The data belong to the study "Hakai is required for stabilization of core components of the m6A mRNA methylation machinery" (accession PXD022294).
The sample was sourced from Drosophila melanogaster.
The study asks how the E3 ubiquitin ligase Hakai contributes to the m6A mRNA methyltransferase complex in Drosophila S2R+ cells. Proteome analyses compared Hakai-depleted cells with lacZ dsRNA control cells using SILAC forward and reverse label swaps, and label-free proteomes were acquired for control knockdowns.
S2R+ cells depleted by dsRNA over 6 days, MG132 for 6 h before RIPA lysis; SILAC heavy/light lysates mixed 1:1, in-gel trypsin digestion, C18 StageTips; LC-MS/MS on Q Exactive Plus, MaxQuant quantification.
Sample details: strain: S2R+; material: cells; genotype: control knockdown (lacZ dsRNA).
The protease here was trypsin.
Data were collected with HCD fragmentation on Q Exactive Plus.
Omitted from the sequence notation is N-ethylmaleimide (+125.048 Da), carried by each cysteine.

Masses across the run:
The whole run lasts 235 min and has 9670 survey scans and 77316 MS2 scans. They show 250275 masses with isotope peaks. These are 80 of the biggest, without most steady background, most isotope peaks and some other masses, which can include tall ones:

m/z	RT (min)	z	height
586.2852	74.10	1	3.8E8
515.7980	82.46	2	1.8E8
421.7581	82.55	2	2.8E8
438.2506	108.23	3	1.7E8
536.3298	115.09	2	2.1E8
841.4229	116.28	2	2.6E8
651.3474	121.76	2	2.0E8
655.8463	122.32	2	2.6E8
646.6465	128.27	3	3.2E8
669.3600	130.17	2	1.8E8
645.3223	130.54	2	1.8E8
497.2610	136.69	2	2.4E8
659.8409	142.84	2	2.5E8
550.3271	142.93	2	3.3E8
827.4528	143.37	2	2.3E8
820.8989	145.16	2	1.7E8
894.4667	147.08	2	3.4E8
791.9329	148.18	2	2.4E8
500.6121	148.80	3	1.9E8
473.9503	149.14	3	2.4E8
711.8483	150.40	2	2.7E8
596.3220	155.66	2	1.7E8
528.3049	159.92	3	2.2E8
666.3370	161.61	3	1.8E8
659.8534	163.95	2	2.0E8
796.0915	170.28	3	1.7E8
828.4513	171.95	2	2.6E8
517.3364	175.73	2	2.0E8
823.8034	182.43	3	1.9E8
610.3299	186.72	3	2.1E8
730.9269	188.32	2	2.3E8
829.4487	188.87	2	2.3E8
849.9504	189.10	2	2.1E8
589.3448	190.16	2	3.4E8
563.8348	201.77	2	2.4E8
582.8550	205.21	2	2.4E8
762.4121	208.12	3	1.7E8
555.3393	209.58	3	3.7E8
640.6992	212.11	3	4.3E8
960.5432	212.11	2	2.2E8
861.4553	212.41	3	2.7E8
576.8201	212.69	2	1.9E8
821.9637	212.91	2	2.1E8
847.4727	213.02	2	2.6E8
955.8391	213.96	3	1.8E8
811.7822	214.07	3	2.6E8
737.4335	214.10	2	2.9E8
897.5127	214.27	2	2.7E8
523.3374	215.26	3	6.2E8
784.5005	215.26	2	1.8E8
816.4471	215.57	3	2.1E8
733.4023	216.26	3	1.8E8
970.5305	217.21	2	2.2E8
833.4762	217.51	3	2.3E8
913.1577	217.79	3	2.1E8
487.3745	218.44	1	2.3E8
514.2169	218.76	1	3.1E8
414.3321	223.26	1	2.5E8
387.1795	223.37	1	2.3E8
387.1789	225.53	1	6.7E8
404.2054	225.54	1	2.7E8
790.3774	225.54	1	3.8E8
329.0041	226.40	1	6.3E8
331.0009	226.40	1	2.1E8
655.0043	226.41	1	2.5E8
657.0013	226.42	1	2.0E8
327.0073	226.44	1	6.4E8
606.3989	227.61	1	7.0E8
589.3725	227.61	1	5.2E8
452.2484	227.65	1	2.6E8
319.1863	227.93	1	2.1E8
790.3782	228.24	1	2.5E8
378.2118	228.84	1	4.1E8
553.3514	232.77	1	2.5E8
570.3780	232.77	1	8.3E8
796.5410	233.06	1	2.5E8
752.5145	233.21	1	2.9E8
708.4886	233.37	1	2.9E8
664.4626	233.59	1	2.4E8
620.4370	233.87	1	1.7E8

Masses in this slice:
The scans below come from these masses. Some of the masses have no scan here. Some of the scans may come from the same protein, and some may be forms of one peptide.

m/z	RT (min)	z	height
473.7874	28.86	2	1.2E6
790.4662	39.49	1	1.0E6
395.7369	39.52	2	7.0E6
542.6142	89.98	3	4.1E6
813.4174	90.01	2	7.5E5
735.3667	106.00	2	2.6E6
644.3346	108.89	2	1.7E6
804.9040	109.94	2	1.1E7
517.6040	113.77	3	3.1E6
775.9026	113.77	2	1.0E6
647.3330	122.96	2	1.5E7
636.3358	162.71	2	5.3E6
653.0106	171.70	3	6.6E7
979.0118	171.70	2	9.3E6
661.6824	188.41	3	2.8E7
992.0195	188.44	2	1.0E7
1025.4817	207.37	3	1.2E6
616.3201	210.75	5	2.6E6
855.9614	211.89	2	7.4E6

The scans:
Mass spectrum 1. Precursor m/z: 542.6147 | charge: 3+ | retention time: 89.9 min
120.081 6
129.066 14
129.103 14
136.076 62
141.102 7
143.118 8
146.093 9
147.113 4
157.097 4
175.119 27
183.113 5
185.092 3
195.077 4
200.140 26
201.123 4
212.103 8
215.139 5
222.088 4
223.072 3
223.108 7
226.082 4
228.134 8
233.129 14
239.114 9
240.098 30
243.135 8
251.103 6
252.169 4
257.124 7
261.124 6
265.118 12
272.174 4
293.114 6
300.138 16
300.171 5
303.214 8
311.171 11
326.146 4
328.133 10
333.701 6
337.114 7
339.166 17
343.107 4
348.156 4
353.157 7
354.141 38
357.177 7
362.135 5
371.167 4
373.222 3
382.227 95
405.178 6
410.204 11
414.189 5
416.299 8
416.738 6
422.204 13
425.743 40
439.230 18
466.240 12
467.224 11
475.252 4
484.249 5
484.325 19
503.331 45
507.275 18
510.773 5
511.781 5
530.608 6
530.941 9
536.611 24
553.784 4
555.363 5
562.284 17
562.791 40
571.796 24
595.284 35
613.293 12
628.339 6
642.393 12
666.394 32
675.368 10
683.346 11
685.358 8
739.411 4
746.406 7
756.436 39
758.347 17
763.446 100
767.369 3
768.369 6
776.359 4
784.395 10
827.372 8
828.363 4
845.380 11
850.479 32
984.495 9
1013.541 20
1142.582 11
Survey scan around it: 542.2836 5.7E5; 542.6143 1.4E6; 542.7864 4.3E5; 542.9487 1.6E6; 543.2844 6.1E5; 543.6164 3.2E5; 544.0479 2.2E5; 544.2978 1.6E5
Match: QQNIEYSPYSIKR
Match confidence: 99%
Source protein: Tripeptidyl-peptidase 2 (TppII, Q9V6K1)
Labelled peaks: 763.446: y6, 382.227: y6^2+, 136.076: imm Y, 503.331: y4, 425.743: y7^2+, 562.791: y9-18^2+, 354.141: b3-17, 595.284: b5-18, 850.479: y7, 666.394: y5, 240.098: b2-17, 175.119: y1, 200.140: y3-17^2+, 571.796: y9^2+, 536.611: p-18^3+, 1013.541: y8, 507.275: y8^2+, 339.166: NIE-18 internal, 758.347: b6-18, 233.129: PY-28 internal, 265.118: EY-28 internal, 613.293: b5, 466.240: b4-18, 1142.582: y9, 845.380: b7-18, 467.224: b4-17, 239.114: b2-18, 303.214: y2, 243.135: IE internal, 685.358: y11^2+, 228.134: NI internal, 416.299: y3, 257.124: b2, 353.157: b3-18, 357.177: NIE internal, 223.108: YS-28 internal, 261.124: PY internal, 293.114: EY internal, 628.339: y10^2+, 251.103: YS internal, 416.738: y7-18^2+, 333.701: y5^2+, 215.139: IE-28 internal, 484.249: b4, 183.113: SI-18 internal, 776.359: b6, 371.167: b3, 157.097: SP-28 internal, 252.169: y4^2+, 201.123: SI internal, 348.156: YSP internal, 373.222: y6-18^2+, 185.092: SP internal
Likely interfering peptide: VCNSAPVLR, charge 2, m/z 542.28; its peaks: 328.133: b2, 484.325: y4, 555.363: y5, 642.393: y6, 756.436: y7, 984.495: y8

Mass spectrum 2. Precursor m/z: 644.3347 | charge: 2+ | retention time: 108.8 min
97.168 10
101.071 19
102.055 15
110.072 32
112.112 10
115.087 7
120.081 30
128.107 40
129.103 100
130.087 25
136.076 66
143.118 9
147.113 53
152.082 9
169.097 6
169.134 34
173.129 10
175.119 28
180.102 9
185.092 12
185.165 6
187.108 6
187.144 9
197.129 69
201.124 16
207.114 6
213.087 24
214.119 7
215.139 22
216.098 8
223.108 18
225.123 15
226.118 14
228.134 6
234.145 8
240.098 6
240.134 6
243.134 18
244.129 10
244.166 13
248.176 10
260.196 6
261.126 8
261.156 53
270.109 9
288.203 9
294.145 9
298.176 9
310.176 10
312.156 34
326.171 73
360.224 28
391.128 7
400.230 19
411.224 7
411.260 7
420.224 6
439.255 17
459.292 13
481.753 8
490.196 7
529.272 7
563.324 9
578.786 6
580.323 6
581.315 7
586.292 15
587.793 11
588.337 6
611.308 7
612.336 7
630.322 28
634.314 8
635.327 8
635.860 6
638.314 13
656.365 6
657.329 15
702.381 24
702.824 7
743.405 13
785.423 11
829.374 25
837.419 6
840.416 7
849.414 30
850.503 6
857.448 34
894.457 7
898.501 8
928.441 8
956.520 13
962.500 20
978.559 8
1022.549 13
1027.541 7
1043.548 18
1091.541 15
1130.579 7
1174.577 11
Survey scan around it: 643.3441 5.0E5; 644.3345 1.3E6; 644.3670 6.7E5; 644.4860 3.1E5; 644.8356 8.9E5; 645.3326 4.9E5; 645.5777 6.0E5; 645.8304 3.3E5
Match: none found

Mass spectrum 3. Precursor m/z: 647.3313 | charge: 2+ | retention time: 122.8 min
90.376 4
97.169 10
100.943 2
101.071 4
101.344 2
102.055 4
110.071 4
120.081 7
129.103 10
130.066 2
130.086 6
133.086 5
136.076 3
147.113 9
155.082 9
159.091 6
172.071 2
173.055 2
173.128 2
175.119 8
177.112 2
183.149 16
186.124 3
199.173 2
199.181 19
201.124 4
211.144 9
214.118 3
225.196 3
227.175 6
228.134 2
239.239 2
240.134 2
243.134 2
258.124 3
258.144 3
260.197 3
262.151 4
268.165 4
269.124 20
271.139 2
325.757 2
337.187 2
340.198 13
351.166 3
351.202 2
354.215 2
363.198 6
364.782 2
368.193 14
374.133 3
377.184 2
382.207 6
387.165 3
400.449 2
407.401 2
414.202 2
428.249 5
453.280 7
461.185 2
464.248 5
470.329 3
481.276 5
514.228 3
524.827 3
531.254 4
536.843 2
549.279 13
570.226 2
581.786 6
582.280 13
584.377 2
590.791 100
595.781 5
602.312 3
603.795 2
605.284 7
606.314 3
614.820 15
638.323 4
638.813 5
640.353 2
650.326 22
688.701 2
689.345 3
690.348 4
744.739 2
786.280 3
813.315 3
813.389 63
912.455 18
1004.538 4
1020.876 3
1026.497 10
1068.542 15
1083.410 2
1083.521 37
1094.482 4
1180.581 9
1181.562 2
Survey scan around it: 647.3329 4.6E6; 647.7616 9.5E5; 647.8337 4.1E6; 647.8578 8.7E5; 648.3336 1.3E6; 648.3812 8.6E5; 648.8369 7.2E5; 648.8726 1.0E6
Match: LPGNVYTWTSR
Match confidence: 99%
Source protein: Tripeptidyl-peptidase 2 (TppII, Q9V6K1)
Labelled peaks: 590.791: y10^2+, 813.389: y6, 1083.521: y9, 650.326: y5, 269.124: PGN internal, 912.455: y7, 183.149: a2, 368.193: PGNV internal, 582.280: y10-17^2+, 549.279: y4, 1026.497: y8, 155.082: PG internal, 211.144: b2, 1180.581: y10, 175.119: y1, 453.280: a5, 382.207: b4, 159.091: imm W, 581.786: y10-18^2+, 363.198: y3, 638.813: p-17^2+, 481.276: b5, 464.248: b5-17, 262.151: y2, 531.254: PGNVY internal, 638.323: p-18^2+, 268.165: b3, 136.076: imm Y, 214.118: NV internal, 186.124: NV-28 internal, 172.071: GN internal, 354.215: a4, 271.139: GNV internal, 377.184: NVY internal

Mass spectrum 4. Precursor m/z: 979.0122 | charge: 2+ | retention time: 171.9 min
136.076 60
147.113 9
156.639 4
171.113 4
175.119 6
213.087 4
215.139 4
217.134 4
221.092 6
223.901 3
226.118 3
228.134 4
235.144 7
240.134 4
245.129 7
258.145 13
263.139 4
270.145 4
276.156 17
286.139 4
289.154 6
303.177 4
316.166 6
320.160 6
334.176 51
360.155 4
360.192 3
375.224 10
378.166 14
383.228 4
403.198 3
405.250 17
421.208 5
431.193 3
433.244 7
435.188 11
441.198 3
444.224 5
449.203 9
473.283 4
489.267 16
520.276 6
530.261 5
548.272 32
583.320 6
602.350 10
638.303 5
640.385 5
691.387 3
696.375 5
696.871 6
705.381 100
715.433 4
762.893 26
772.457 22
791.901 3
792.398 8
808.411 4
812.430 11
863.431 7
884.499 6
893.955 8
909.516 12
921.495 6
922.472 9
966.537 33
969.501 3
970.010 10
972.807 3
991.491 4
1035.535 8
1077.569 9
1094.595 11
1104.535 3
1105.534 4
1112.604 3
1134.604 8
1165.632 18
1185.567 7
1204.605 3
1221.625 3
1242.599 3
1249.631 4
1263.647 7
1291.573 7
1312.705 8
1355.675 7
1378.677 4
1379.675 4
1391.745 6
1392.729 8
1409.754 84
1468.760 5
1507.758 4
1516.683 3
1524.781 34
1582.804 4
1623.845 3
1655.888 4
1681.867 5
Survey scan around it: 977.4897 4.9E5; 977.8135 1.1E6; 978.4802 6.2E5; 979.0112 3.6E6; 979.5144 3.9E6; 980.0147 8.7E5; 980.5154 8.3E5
Match: LGYVDPFAQGHGLLNVEK
Match confidence: 99%
Source protein: Tripeptidyl-peptidase 2 (TppII, Q9V6K1)
Labelled peaks: 705.381: y13^2+, 1409.754: y13, 136.076: imm Y, 334.176: b3, 1524.781: y14, 966.537: y9, 548.272: b5, 762.893: y14^2+, 772.457: y7, 1165.632: y11, 405.250: a4, 276.156: y2, 489.267: y4, 378.166: YVD internal, 258.145: y2-18, 909.516: y8, 1094.595: y10, 812.430: y15^2+, 435.188: GYVD internal, 602.350: y5, 970.010: p-18^2+, 375.224: y3, 922.472: y17^2+, 1077.569: y10-17, 147.113: y1, 893.955: y16^2+, 1392.729: y13-17, 1312.705: y12, 792.398: b7, 433.244: b4, 235.144: YV-28 internal, 1185.567: b11, 863.431: b8, 1355.675: b13, 245.129: PF internal, 221.092: GY internal, 583.320: y11^2+, 320.160: GYV internal, 316.166: b3-18, 1391.745: y13-18, 520.276: a5, 696.871: y13-17^2+, 1468.760: b14, 444.224: PFAQ internal, 530.261: b5-18, 696.375: y13-18^2+, 638.303: PFAQGH internal, 1681.867: b16, 715.433: y6, 1507.758: y14-17, 217.134: PF-28 internal, 171.113: b2, 263.139: YV internal, 1582.804: b15, 991.491: b9, 213.087: DP internal, 228.134: LN internal, 360.155: DPF internal, 1623.845: y15, 791.901: b15^2+, 1242.599: b12, 431.193: DPFA internal

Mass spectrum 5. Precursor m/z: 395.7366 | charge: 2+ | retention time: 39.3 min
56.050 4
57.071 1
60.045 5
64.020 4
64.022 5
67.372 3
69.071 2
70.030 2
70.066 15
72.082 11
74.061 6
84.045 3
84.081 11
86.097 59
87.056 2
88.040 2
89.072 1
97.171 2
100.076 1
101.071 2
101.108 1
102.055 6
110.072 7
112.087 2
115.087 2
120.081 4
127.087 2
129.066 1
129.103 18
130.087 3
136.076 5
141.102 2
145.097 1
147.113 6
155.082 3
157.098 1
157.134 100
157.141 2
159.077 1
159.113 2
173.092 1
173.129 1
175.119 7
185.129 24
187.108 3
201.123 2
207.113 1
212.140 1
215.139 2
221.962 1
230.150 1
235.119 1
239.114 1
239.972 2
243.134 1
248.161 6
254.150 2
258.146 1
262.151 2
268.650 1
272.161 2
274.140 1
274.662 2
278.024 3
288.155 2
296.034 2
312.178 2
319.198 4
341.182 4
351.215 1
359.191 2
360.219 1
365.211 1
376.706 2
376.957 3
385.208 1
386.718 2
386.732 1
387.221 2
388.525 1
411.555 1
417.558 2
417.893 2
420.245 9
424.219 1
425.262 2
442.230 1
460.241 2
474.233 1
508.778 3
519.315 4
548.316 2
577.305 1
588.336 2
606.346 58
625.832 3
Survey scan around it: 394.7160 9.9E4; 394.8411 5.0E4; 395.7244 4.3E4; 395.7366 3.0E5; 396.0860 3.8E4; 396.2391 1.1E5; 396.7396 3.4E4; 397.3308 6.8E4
Match: AISVTATK
Match confidence: 99%
Source protein: Tripeptidyl-peptidase 2 (TppII, Q9V6K1)
Labelled peaks: 157.134: a2, 86.097: imm L/I, 606.346: y6, 185.129: b2, 129.103: y1-18, 84.081: imm K-17, 72.082: imm V, 420.245: y4, 248.161: y2, 147.113: y1, 74.061: imm T, 60.045: imm S, 519.315: y5, 319.198: y3, 155.082: TA-18 internal, 187.108: SV internal, 130.087: y1-17, 588.336: y6-18, 387.221: p-17^2+, 159.113: SV-28 internal, 288.155: SVT internal, 254.150: b3-18, 359.191: SVTA internal, 272.161: b3, 201.123: IS internal, 360.219: y7^2+, 101.108: imm K, 230.150: y2-18, 173.129: IS-28 internal, 274.140: TAT internal, 145.097: TA-28 internal, 351.215: y7-18^2+, 173.092: TA internal, 386.732: p-18^2+

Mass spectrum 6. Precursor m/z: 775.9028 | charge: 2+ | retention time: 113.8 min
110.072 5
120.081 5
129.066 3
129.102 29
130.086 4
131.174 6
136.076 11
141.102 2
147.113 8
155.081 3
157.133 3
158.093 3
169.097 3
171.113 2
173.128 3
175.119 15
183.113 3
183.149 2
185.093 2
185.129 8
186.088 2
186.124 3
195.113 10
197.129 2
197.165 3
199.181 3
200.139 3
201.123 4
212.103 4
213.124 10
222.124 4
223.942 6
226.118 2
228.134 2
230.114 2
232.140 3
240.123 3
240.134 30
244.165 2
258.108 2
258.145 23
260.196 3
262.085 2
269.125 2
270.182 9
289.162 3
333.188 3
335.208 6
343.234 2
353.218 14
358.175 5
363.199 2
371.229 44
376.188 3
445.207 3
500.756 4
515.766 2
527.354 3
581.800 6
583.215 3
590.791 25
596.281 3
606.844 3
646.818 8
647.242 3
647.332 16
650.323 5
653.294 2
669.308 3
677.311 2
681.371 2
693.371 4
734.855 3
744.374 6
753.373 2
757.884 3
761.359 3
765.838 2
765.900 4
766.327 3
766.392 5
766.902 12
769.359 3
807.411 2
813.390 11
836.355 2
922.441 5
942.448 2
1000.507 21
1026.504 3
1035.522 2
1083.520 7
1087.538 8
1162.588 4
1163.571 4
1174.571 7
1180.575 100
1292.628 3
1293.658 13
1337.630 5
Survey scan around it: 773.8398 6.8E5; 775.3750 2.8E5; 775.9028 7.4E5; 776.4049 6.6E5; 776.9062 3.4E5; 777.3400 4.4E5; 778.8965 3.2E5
Compared with scan 3, the neutral mass is about 257.14 Da heavier. Recurring here: scan 3's y1, y3, y5, y6, y8, y9, y10 and y10^2+.
Match: EKLPGNVYTWTSR
Match confidence: 99%
Source protein: Tripeptidyl-peptidase 2 (TppII, Q9V6K1)
Labelled peaks: 1180.575: y10, 371.229: b3, 240.134: b2-18, 590.791: y10^2+, 258.145: b2, 647.332: y11^2+, 175.119: y1, 353.218: b3-18, 1293.658: y11, 766.902: p-18^2+, 136.076: imm Y, 813.390: y6, 1083.520: y9, 650.323: y5, 1026.504: y8, 158.093: y1-17, 155.081: PG internal, 269.125: PGN internal, 363.199: y3, 343.234: a3

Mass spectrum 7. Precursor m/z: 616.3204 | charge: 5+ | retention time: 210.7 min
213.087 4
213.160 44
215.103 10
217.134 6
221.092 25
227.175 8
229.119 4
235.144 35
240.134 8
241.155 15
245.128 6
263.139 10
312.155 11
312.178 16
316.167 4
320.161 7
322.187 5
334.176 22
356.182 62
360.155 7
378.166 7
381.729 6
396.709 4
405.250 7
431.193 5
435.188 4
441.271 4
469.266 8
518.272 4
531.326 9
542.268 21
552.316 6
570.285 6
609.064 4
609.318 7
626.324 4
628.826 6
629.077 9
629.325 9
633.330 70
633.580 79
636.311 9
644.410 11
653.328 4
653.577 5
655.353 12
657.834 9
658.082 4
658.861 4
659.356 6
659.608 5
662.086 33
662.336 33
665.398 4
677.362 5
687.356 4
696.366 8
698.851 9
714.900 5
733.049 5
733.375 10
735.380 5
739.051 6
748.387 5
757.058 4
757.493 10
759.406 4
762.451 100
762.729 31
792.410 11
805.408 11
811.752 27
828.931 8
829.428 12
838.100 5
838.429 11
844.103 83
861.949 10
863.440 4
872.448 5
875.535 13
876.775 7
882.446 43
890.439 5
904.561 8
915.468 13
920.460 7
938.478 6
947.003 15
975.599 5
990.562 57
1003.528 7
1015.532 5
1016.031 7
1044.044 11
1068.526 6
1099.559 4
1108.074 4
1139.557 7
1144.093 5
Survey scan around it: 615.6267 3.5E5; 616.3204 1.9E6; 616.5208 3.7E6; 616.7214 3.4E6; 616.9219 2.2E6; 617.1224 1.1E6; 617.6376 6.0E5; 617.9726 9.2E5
Match: LGYVDPFAQGHGLLNVEKAFEHLTEHR
Match confidence: 99%
Source protein: Tripeptidyl-peptidase 2 (TppII, Q9V6K1)
Labelled peaks: 844.103: y22^3+, 882.446: y23^3+, 762.729: b21^3+, 811.752: y21^3+, 334.176: b3, 542.268: y4, 312.178: y2, 947.003: y16^2+, 915.468: y24^3+, 655.353: y5, 1044.044: y18^2+, 805.408: y13^2+, 312.155: VDP internal, 792.410: y6, 861.949: y14^2+, 698.851: y11^2+, 696.366: y18^3+, 378.166: YVD internal, 1139.557: y9, 360.155: DPF internal, 320.161: GYV internal, 1016.031: y17^2+ isotope, 570.285: y9^2+, 739.051: y19^3+, 1068.526: y8, 431.193: DPFA internal, 748.387: y12^2+, 677.362: y17^3+, 1015.532: y17^2+, 316.167: b3-18, 435.188: GYVD internal, 1099.559: y19-17^2+, 396.709: y6^2+, 1108.074: y19^2+
Likely interfering peptide: GTVAFIIGSLVR, charge 2, m/z 616.87; its peaks: 531.326: y5, 644.410: y6, 757.493: y7, 904.561: y8, 975.599: y9

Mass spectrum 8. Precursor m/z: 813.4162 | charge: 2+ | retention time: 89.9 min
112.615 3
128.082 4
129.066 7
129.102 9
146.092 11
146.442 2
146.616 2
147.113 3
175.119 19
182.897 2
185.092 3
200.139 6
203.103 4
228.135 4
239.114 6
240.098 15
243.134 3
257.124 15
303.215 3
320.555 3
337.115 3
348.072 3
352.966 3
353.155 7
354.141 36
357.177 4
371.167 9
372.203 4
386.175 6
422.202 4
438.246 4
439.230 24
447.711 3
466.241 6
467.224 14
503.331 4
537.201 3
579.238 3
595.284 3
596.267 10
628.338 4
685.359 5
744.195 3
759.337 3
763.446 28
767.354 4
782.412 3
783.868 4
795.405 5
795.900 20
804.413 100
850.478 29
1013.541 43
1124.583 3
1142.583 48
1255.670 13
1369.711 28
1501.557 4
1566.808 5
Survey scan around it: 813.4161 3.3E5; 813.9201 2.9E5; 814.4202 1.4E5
Same neutral mass as scan 1, at another charge and at about the same time. The peaks in common include that scan's y2, y4, y6, y7, y8, y9, y10^2+ and y11^2+.
Match: QQNIEYSPYSIKR
Match confidence: 99%
Source protein: Tripeptidyl-peptidase 2 (TppII, Q9V6K1)
Labelled peaks: 804.413: p-18^2+, 1142.583: y9, 1013.541: y8, 354.141: b3-17, 850.478: y7, 1369.711: y11, 763.446: y6, 175.119: y1, 240.098: b2-17, 257.124: b2, 467.224: b4-17, 1255.670: y10, 596.267: b5-17, 371.167: b3, 353.155: b3-18, 200.139: NI-28 internal, 466.241: b4-18, 239.114: b2-18, 685.359: y11^2+, 503.331: y4, 357.177: NIE internal, 628.338: y10^2+, 228.135: NI internal, 1124.583: y9-18, 759.337: b6-17, 595.284: b5-18, 185.092: SP internal, 243.134: IE internal, 303.215: y2

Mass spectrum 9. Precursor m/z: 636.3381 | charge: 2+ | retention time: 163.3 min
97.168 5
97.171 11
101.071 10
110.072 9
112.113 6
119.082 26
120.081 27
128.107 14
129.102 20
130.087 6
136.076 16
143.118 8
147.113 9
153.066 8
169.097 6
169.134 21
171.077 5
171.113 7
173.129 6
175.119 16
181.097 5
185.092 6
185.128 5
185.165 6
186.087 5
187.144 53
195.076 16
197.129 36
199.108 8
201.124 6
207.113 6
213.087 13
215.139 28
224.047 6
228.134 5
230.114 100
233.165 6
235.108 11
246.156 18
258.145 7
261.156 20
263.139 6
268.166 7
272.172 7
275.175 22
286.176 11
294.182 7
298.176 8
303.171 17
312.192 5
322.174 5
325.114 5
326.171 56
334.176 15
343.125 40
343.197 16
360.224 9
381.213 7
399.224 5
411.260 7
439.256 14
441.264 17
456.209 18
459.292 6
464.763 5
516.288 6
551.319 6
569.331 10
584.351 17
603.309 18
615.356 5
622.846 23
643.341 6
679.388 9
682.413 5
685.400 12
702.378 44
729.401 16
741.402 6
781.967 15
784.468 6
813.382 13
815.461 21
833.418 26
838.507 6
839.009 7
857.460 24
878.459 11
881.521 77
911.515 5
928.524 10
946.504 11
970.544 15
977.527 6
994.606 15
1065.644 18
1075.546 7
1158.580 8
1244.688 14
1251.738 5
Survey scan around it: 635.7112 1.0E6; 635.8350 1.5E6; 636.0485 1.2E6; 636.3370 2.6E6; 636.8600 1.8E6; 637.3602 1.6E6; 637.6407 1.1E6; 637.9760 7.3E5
Match: (+26)-IGELMNEVVNK
Match confidence: 80%
Source protein: Tripeptidyl-peptidase 2 (TppII, Q9V6K1), if the peptide is right
Labelled peaks: 326.171: b3, 702.378: y6, 197.129: b2, 833.418: y7, 169.134: a2, 129.102: y1-18, 261.156: y2, 343.197: y3-17, 439.256: b4, 813.382: b7, 946.504: y8, 147.113: y1, 360.224: y3, 298.176: a3, 411.260: a4, 1075.546: y9, 130.087: y1-17, 459.292: y4, 112.113: a1

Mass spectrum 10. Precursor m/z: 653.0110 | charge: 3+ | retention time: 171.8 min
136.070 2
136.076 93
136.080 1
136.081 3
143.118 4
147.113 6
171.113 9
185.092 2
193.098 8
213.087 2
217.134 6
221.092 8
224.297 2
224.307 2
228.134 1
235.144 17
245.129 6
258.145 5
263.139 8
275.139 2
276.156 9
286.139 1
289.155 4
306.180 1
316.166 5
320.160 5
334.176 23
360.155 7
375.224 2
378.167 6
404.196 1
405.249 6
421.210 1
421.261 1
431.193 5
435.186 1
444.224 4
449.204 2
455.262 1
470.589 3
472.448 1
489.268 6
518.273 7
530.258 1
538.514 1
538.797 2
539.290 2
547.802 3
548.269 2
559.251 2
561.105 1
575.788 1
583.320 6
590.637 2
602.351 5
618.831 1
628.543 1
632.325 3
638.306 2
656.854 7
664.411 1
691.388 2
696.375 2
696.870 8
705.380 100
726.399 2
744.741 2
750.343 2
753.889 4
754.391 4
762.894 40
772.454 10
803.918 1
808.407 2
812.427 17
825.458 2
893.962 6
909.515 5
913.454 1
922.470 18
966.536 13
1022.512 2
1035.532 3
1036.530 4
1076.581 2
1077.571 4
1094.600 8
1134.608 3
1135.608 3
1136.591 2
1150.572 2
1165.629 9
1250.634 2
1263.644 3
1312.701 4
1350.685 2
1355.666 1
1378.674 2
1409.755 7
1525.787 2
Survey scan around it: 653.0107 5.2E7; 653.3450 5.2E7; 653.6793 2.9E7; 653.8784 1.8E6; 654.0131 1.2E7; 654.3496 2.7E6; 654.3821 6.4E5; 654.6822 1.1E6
The same neutral mass as scan 4, in a different charge state and at about the same time. Recurring here: scan 4's y11^2+, y12, y13, y13^2+, y14^2+, y15^2+, y16^2+ and y17^2+.
Match: LGYVDPFAQGHGLLNVEK
Match confidence: 99%
Source protein: Tripeptidyl-peptidase 2 (TppII, Q9V6K1)
Labelled peaks: 705.380: y13^2+, 136.076: imm Y, 762.894: y14^2+, 334.176: b3, 922.470: y17^2+, 812.427: y15^2+, 235.144: YV-28 internal, 966.536: y9, 772.454: y7, 171.113: b2, 1165.629: y11, 276.156: y2, 1094.600: y10, 193.098: GY-28 internal, 263.139: YV internal, 696.870: y13-17^2+, 221.092: GY internal, 360.155: DPF internal, 1409.755: y13, 656.854: y12^2+, 489.268: y4, 378.167: YVD internal, 583.320: y11^2+, 245.129: PF internal, 893.962: y16^2+, 147.113: y1, 217.134: PF-28 internal, 431.193: DPFA internal, 258.145: y2-18, 320.160: GYV internal, 316.166: b3-18, 602.351: y5, 909.515: y8, 143.118: a2, 1077.571: y10-17, 754.391: y14-18^2+ isotope, 753.889: y14-18^2+, 1312.701: y12, 444.224: PFAQ internal, 547.802: y10^2+, 538.797: y10-18^2+, 375.224: y3, 1076.581: y10-18, 638.306: PFAQGH internal, 696.375: y13-18^2+, 185.092: DP-28 internal, 539.290: y10-17^2+, 548.269: b5, 213.087: DP internal, 803.918: y15-17^2+, 530.258: b5-18, 435.186: GYVD internal, 455.262: y8^2+, 1355.666: b13, 306.180: a3, 228.134: LN internal

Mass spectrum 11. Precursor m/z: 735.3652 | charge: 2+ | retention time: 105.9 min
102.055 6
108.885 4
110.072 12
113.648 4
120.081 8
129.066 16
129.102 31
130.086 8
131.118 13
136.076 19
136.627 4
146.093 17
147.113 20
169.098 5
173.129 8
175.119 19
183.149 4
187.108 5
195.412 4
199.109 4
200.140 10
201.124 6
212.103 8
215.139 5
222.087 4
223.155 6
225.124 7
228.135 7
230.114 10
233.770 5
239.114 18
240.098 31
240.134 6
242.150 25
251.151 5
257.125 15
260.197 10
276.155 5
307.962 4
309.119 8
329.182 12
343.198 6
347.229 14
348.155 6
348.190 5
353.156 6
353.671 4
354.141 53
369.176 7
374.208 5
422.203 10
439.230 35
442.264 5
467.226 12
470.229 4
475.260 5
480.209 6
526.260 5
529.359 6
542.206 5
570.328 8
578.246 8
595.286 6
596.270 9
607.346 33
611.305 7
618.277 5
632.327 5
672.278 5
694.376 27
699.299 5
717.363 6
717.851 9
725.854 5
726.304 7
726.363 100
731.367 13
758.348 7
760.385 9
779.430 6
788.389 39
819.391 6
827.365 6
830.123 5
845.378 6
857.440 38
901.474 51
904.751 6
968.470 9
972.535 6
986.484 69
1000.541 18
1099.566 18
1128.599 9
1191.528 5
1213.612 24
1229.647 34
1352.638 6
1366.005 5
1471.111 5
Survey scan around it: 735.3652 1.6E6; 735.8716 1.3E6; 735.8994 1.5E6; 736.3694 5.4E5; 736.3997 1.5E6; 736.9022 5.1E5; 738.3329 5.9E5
Against scan 8, the neutral mass is about 156.10 Da lighter. Recurring here: scan 8's b2. Moved by the same mass: that scan's y2 to 147.113 (y1 here), y4 to 347.229 (y3 here), y6 to 607.346 (y5 here), y7 to 694.376 (y6 here), y8 to 857.440 (y7 here).
Match: QQNIEYSPYSIK
Match confidence: 99%
Source protein: Tripeptidyl-peptidase 2 (TppII, Q9V6K1)
Labelled peaks: 726.363: p-18^2+, 986.484: y8, 354.141: b3-17, 857.440: y7, 607.346: y5, 129.102: y1-18, 240.098: b2-17, 694.376: y6, 1213.612: y10, 147.113: y1, 136.076: imm Y, 1099.566: y9, 239.114: b2-18, 257.125: b2, 347.229: y3, 467.226: b4-17, 200.140: NI-28 internal, 260.197: y2, 968.470: y8-18, 596.270: b5-17, 130.086: y1-17, 173.129: SI-28 internal, 758.348: b6-18, 228.135: NI internal, 201.124: SI internal, 845.378: b7-18, 348.155: YSP internal, 353.156: b3-18, 102.055: imm E, 595.286: b5-18
Likely interfering peptide: LQTQVIGGELQER, charge 2, m/z 735.90; its peaks: 175.119: y1, 242.150: b2, 343.198: b3, 570.328: b5, 731.367: y6, 788.389: y7, 901.474: y8, 1000.541: y9, 1128.599: y10, 1229.647: y11

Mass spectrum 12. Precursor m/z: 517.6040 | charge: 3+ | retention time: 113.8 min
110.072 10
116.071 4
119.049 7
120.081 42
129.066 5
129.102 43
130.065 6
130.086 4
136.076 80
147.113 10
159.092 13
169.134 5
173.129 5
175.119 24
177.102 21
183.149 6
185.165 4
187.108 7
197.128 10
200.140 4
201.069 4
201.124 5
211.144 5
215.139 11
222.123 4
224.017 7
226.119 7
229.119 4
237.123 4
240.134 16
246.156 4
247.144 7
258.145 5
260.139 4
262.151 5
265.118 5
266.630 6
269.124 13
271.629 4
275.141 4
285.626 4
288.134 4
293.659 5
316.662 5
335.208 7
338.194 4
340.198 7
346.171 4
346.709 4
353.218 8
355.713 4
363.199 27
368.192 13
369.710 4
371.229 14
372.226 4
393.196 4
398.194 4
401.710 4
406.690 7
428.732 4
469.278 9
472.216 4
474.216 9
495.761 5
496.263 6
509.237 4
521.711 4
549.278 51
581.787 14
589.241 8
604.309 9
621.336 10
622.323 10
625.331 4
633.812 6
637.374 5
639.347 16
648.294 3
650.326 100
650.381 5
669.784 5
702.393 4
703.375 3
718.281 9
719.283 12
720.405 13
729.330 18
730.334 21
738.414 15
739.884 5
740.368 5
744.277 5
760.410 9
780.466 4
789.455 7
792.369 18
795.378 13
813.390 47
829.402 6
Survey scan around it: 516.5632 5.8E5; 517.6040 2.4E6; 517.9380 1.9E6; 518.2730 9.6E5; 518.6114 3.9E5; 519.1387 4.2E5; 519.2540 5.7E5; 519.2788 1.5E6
Same neutral mass as scan 6, in a different charge state and at about the same time. Shared peaks include scan 6's b2, b3, y1, y3, y5 and y6.
Match: EKLPGNVYTWTSR
Match confidence: 99%
Source protein: Tripeptidyl-peptidase 2 (TppII, Q9V6K1)
Labelled peaks: 650.326: y5, 136.076: imm Y, 549.278: y4, 813.390: y6, 363.199: y3, 175.119: y1, 240.134: b2-18, 639.347: b6, 738.414: b7, 581.787: y10-18^2+, 371.229: b3, 720.405: b7-18, 269.124: PGN internal, 795.378: y6-18, 159.092: imm W, 368.192: PGNV internal, 621.336: b6-18, 622.323: b6-17, 353.218: b3-18, 266.630: y4-17^2+, 183.149: LP-28 internal, 316.662: y5-18^2+, 265.118: YT internal, 211.144: LP internal, 262.151: y2, 258.145: b2, 288.134: TW internal, 369.710: b7^2+, 260.139: TW-28 internal, 346.171: y3-17, 237.123: YT-28 internal, 275.141: y4^2+, 398.194: y6-18^2+

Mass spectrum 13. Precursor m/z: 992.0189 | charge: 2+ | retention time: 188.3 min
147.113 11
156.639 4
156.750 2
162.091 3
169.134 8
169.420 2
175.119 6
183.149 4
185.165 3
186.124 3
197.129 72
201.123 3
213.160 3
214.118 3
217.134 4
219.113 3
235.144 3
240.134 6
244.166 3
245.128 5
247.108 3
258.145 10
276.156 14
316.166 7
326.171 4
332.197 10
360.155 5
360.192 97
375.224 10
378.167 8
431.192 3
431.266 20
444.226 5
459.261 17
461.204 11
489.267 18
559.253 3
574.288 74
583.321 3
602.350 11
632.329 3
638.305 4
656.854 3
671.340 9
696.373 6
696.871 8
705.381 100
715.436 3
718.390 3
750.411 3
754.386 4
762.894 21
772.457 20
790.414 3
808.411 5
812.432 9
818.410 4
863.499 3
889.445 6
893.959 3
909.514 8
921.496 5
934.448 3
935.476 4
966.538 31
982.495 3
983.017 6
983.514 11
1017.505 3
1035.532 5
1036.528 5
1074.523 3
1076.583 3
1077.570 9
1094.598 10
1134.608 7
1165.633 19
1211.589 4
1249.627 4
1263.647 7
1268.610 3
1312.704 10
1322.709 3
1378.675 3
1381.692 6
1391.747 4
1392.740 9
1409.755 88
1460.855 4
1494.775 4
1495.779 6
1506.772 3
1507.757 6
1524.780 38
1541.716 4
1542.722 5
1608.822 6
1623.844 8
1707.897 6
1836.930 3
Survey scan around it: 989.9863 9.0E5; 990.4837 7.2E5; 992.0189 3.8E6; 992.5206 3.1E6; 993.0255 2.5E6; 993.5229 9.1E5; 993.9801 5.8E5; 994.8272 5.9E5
Against scan 10, the neutral mass is about 26.01 Da heavier. Recurring here: that scan's y11^2+, y12, y12^2+, y13, y13^2+, y14^2+, y15^2+ and y16^2+. Moved by the same mass: that scan's b2 to 197.129, b3 to 360.192, b5 to 574.288, b13 to 1381.692.
Match: (+26)-LGYVDPFAQGHGLLNVEK
Match confidence: 85%
Source protein: Tripeptidyl-peptidase 2 (TppII, Q9V6K1)
Labelled peaks: 705.381: y13^2+, 360.192: b3, 1409.755: y13, 574.288: b5, 197.129: b2, 1524.780: y14, 966.538: y9, 762.894: y14^2+, 772.457: y7, 431.266: a4, 1165.633: y11, 489.267: y4, 459.261: b4, 276.156: y2, 147.113: y1, 602.350: y5, 983.514: p-17^2+, 1312.704: y12, 258.145: y2-18, 1094.598: y10, 332.197: a3, 375.224: y3, 1077.570: y10-17, 1392.740: y13-17, 671.340: b6, 812.432: y15^2+, 909.514: y8, 169.134: a2, 378.167: YVD internal, 1623.844: y15, 696.871: y13-17^2+, 316.166: PFA internal, 1507.757: y14-17, 1381.692: b13, 1608.822: b15, 1707.897: b16, 696.373: y13-18^2+, 889.445: b8, 983.017: p-18^2+, 1495.779: b14 isotope, 444.226: PFAQ internal, 245.128: PF internal, 360.155: DPF internal, 1494.775: b14, 818.410: b7, 638.305: PFAQGH internal, 217.134: PF-28 internal, 1211.589: b11, 754.386: y14-17^2+, 1391.747: y13-18, 893.959: y16^2+, 656.854: y12^2+, 1268.610: b12, 790.414: a7, 583.321: y11^2+, 431.192: DPFA internal, 1836.930: b17, 186.124: NV-28 internal, 715.436: y6, 1074.523: b10, 1017.505: b9, 214.118: NV internal, 219.113: FA internal, 1076.583: y10-18, 1506.772: y14-18

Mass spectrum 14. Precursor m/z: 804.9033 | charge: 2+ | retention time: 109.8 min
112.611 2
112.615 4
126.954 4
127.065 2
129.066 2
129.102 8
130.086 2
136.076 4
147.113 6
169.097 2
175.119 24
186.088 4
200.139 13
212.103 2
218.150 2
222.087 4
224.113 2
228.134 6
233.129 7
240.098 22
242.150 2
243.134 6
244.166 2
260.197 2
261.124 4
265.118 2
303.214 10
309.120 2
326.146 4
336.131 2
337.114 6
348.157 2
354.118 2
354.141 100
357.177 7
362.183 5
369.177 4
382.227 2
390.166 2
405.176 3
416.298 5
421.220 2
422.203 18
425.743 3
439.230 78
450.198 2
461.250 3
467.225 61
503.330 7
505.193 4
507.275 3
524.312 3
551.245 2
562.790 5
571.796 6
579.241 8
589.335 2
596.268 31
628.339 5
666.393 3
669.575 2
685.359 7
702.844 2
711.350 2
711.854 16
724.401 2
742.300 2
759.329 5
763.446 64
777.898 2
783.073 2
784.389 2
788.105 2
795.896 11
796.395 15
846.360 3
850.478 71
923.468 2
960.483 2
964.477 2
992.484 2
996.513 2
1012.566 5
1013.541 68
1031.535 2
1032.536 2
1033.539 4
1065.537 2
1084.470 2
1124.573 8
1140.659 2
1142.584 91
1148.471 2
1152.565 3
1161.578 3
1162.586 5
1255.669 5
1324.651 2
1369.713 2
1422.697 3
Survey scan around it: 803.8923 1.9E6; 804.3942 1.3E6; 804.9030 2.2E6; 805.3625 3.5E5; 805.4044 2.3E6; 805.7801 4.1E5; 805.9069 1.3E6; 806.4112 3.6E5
Relative to scan 8, the neutral mass is about 17.03 Da lighter. Shared peaks include scan 8's y6, y7, y8, y9, y10, y10^2+, y11 and y11^2+. Shifted by that mass: scan 8's b2 to 240.098, b3 to 354.141.
Match: (pyro)-QQNIEYSPYSIKR
Match confidence: 99%
Source protein: Tripeptidyl-peptidase 2 (TppII, Q9V6K1)
Labelled peaks: 354.141: b3, 1142.584: y9, 439.230: a4, 850.478: y7, 1013.541: y8, 763.446: y6, 467.225: b4, 596.268: b5, 175.119: y1, 240.098: b2, 796.395: p-17^2+, 200.139: NI-28 internal, 795.896: p-18^2+, 303.214: y2, 1124.573: y9-18, 579.241: b5-17, 357.177: NIE internal, 685.359: y11^2+, 233.129: PY-28 internal, 503.330: y4, 337.114: b3-17, 571.796: y9^2+, 243.134: IE internal, 228.134: NI internal, 628.339: y10^2+, 1255.669: y10, 562.790: y9-18^2+, 759.329: b6, 416.298: y3, 326.146: a3, 222.087: b2-18, 261.124: PY internal, 136.076: imm Y, 846.360: b7, 666.393: y5, 425.743: y7^2+, 507.275: y8^2+, 212.103: a2, 1369.713: y11, 996.513: y8-17, 450.198: b4-17, 589.335: PYSIK internal, 382.227: y6^2+, 742.300: b6-17, 336.131: b3-18, 348.157: YSP internal

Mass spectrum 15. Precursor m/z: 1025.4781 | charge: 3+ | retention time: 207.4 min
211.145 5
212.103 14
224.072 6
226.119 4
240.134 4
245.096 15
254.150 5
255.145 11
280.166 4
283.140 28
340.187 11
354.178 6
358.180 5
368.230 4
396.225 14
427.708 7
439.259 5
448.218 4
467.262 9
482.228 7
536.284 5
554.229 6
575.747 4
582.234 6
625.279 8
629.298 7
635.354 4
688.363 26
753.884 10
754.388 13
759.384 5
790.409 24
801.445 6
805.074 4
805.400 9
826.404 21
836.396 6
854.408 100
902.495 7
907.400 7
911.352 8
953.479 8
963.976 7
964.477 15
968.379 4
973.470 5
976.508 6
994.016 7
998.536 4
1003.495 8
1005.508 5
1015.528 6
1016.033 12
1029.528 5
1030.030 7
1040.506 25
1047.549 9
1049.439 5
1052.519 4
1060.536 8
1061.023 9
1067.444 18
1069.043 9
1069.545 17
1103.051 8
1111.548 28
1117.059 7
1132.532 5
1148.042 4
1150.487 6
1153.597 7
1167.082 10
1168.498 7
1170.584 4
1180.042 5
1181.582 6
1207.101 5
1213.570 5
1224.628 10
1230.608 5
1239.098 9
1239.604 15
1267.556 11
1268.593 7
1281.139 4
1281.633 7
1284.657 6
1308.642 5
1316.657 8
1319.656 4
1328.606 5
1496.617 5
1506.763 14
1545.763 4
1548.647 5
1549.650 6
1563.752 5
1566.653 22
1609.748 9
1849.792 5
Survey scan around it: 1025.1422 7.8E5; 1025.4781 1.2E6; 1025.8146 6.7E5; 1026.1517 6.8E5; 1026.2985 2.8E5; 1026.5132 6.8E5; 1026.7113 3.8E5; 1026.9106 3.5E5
Match: DPCIDGGQGVTVCAPGGAIASVPQFTM(ox)SK at M+2
Match confidence: 99%
Source protein: Tripeptidyl-peptidase 2 (TppII, Q9V6K1)
Labelled peaks: 854.408: y7, 283.140: APGG internal, 1111.548: y10, 1040.506: y9, 790.409: y7-64, 1566.653: b14, 1067.444: b10, 1506.763: y15, 396.225: PGGAI internal, 212.103: PGG internal, 754.388: y15^2+ isotope, 1267.556: b12, 1224.628: y11, 753.884: y15^2+, 467.262: PGGAIA internal, 1047.549: y10-64, 1316.657: y26^2+, 953.479: y8, 1003.495: y19^2+, 911.352: b8, 482.228: y4, 629.298: y5, 427.708: y7^2+, 1168.498: b11, 554.229: b4, 976.508: y9-64, 1150.487: b11-18, 836.396: y7-18, 1549.650: b14-17, 1548.647: b14-18, 1049.439: b10-18, 226.119: APG internal, 968.379: b9

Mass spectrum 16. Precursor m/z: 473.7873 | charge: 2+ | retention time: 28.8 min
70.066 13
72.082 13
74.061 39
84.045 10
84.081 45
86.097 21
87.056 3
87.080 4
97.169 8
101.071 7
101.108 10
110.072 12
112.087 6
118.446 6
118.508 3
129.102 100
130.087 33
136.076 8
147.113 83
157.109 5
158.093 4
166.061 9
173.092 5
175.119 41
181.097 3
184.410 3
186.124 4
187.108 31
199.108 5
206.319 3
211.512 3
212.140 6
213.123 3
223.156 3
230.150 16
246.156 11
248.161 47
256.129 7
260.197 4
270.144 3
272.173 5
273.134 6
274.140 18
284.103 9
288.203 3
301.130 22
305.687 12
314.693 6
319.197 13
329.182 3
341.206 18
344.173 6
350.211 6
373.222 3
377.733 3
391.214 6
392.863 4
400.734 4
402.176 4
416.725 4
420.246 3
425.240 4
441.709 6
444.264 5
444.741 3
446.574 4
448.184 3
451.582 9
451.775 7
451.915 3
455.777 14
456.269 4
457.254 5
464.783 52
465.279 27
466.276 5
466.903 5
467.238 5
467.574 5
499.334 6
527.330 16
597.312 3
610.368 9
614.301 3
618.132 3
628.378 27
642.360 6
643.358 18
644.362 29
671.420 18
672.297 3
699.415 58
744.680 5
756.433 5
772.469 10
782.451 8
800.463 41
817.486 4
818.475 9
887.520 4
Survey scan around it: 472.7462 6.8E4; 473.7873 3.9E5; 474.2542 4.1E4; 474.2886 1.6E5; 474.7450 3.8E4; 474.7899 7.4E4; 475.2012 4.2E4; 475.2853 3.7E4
Relative to scan 5, the neutral mass is about 156.10 Da heavier. The peaks in common include scan 5's y1, y2, y3 and y4.
Match: RAISVTATK
Match confidence: 55%
Source protein: Tripeptidyl-peptidase 2 (TppII, Q9V6K1), if the peptide is right
Labelled peaks: 129.102: y1-18, 147.113: y1, 699.415: b7, 464.783: p-18^2+, 248.161: y2, 84.081: imm K-17, 800.463: b8, 74.061: imm T, 130.087: y1-17, 187.108: SV internal, 628.378: b6, 465.279: p-17^2+, 86.097: imm L/I, 671.420: a7, 274.140: TAT internal, 341.206: b7-18^2+, 230.150: y2-18, 527.330: b5, 319.197: y3, 72.082: imm V, 305.687: b6-18^2+, 772.469: a8, 101.108: imm K, 610.368: b6-18, 782.451: b8-18, 256.129: TAT-18 internal, 112.087: imm R-17, 314.693: b6^2+, 499.334: a5, 350.211: b7^2+, 173.092: TA internal, 400.734: b8^2+, 420.246: y4

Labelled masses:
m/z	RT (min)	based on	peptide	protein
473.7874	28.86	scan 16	RAISVTATK (uncertain)	TppII, if the peptide is right
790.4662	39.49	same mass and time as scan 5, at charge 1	AISVTATK	TppII
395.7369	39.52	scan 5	AISVTATK	TppII
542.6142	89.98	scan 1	QQNIEYSPYSIKR	TppII
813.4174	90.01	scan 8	QQNIEYSPYSIKR	TppII
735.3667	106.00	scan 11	QQNIEYSPYSIK	TppII
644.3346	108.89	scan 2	unknown	-
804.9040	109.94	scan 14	(pyro)-QQNIEYSPYSIKR	TppII
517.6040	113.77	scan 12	EKLPGNVYTWTSR	TppII
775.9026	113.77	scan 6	EKLPGNVYTWTSR	TppII
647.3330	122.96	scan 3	LPGNVYTWTSR	TppII
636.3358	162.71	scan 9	(+26)-IGELMNEVVNK (uncertain)	TppII, if the peptide is right
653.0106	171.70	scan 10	LGYVDPFAQGHGLLNVEK	TppII
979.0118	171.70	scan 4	LGYVDPFAQGHGLLNVEK	TppII
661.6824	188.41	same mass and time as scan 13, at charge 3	(+26)-LGYVDPFAQGHGLLNVEK	TppII
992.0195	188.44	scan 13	(+26)-LGYVDPFAQGHGLLNVEK	TppII
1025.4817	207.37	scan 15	DPCIDGGQGVTVCAPGGAIASVPQFTM(ox)SK at M+2	TppII
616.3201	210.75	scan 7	LGYVDPFAQGHGLLNVEKAFEHLTEHR	TppII
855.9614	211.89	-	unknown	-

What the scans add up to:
- Scans 1, 3, 4, 5, 6, 7, 8, 10, 11, 12, 13, 14 and 15: 8 peptides of Tripeptidyl-peptidase 2 (TppII, Q9V6K1). These scans cover residues 500-541 and 568-615 of its 1441 residues. Scans 9 and 16 may belong here too.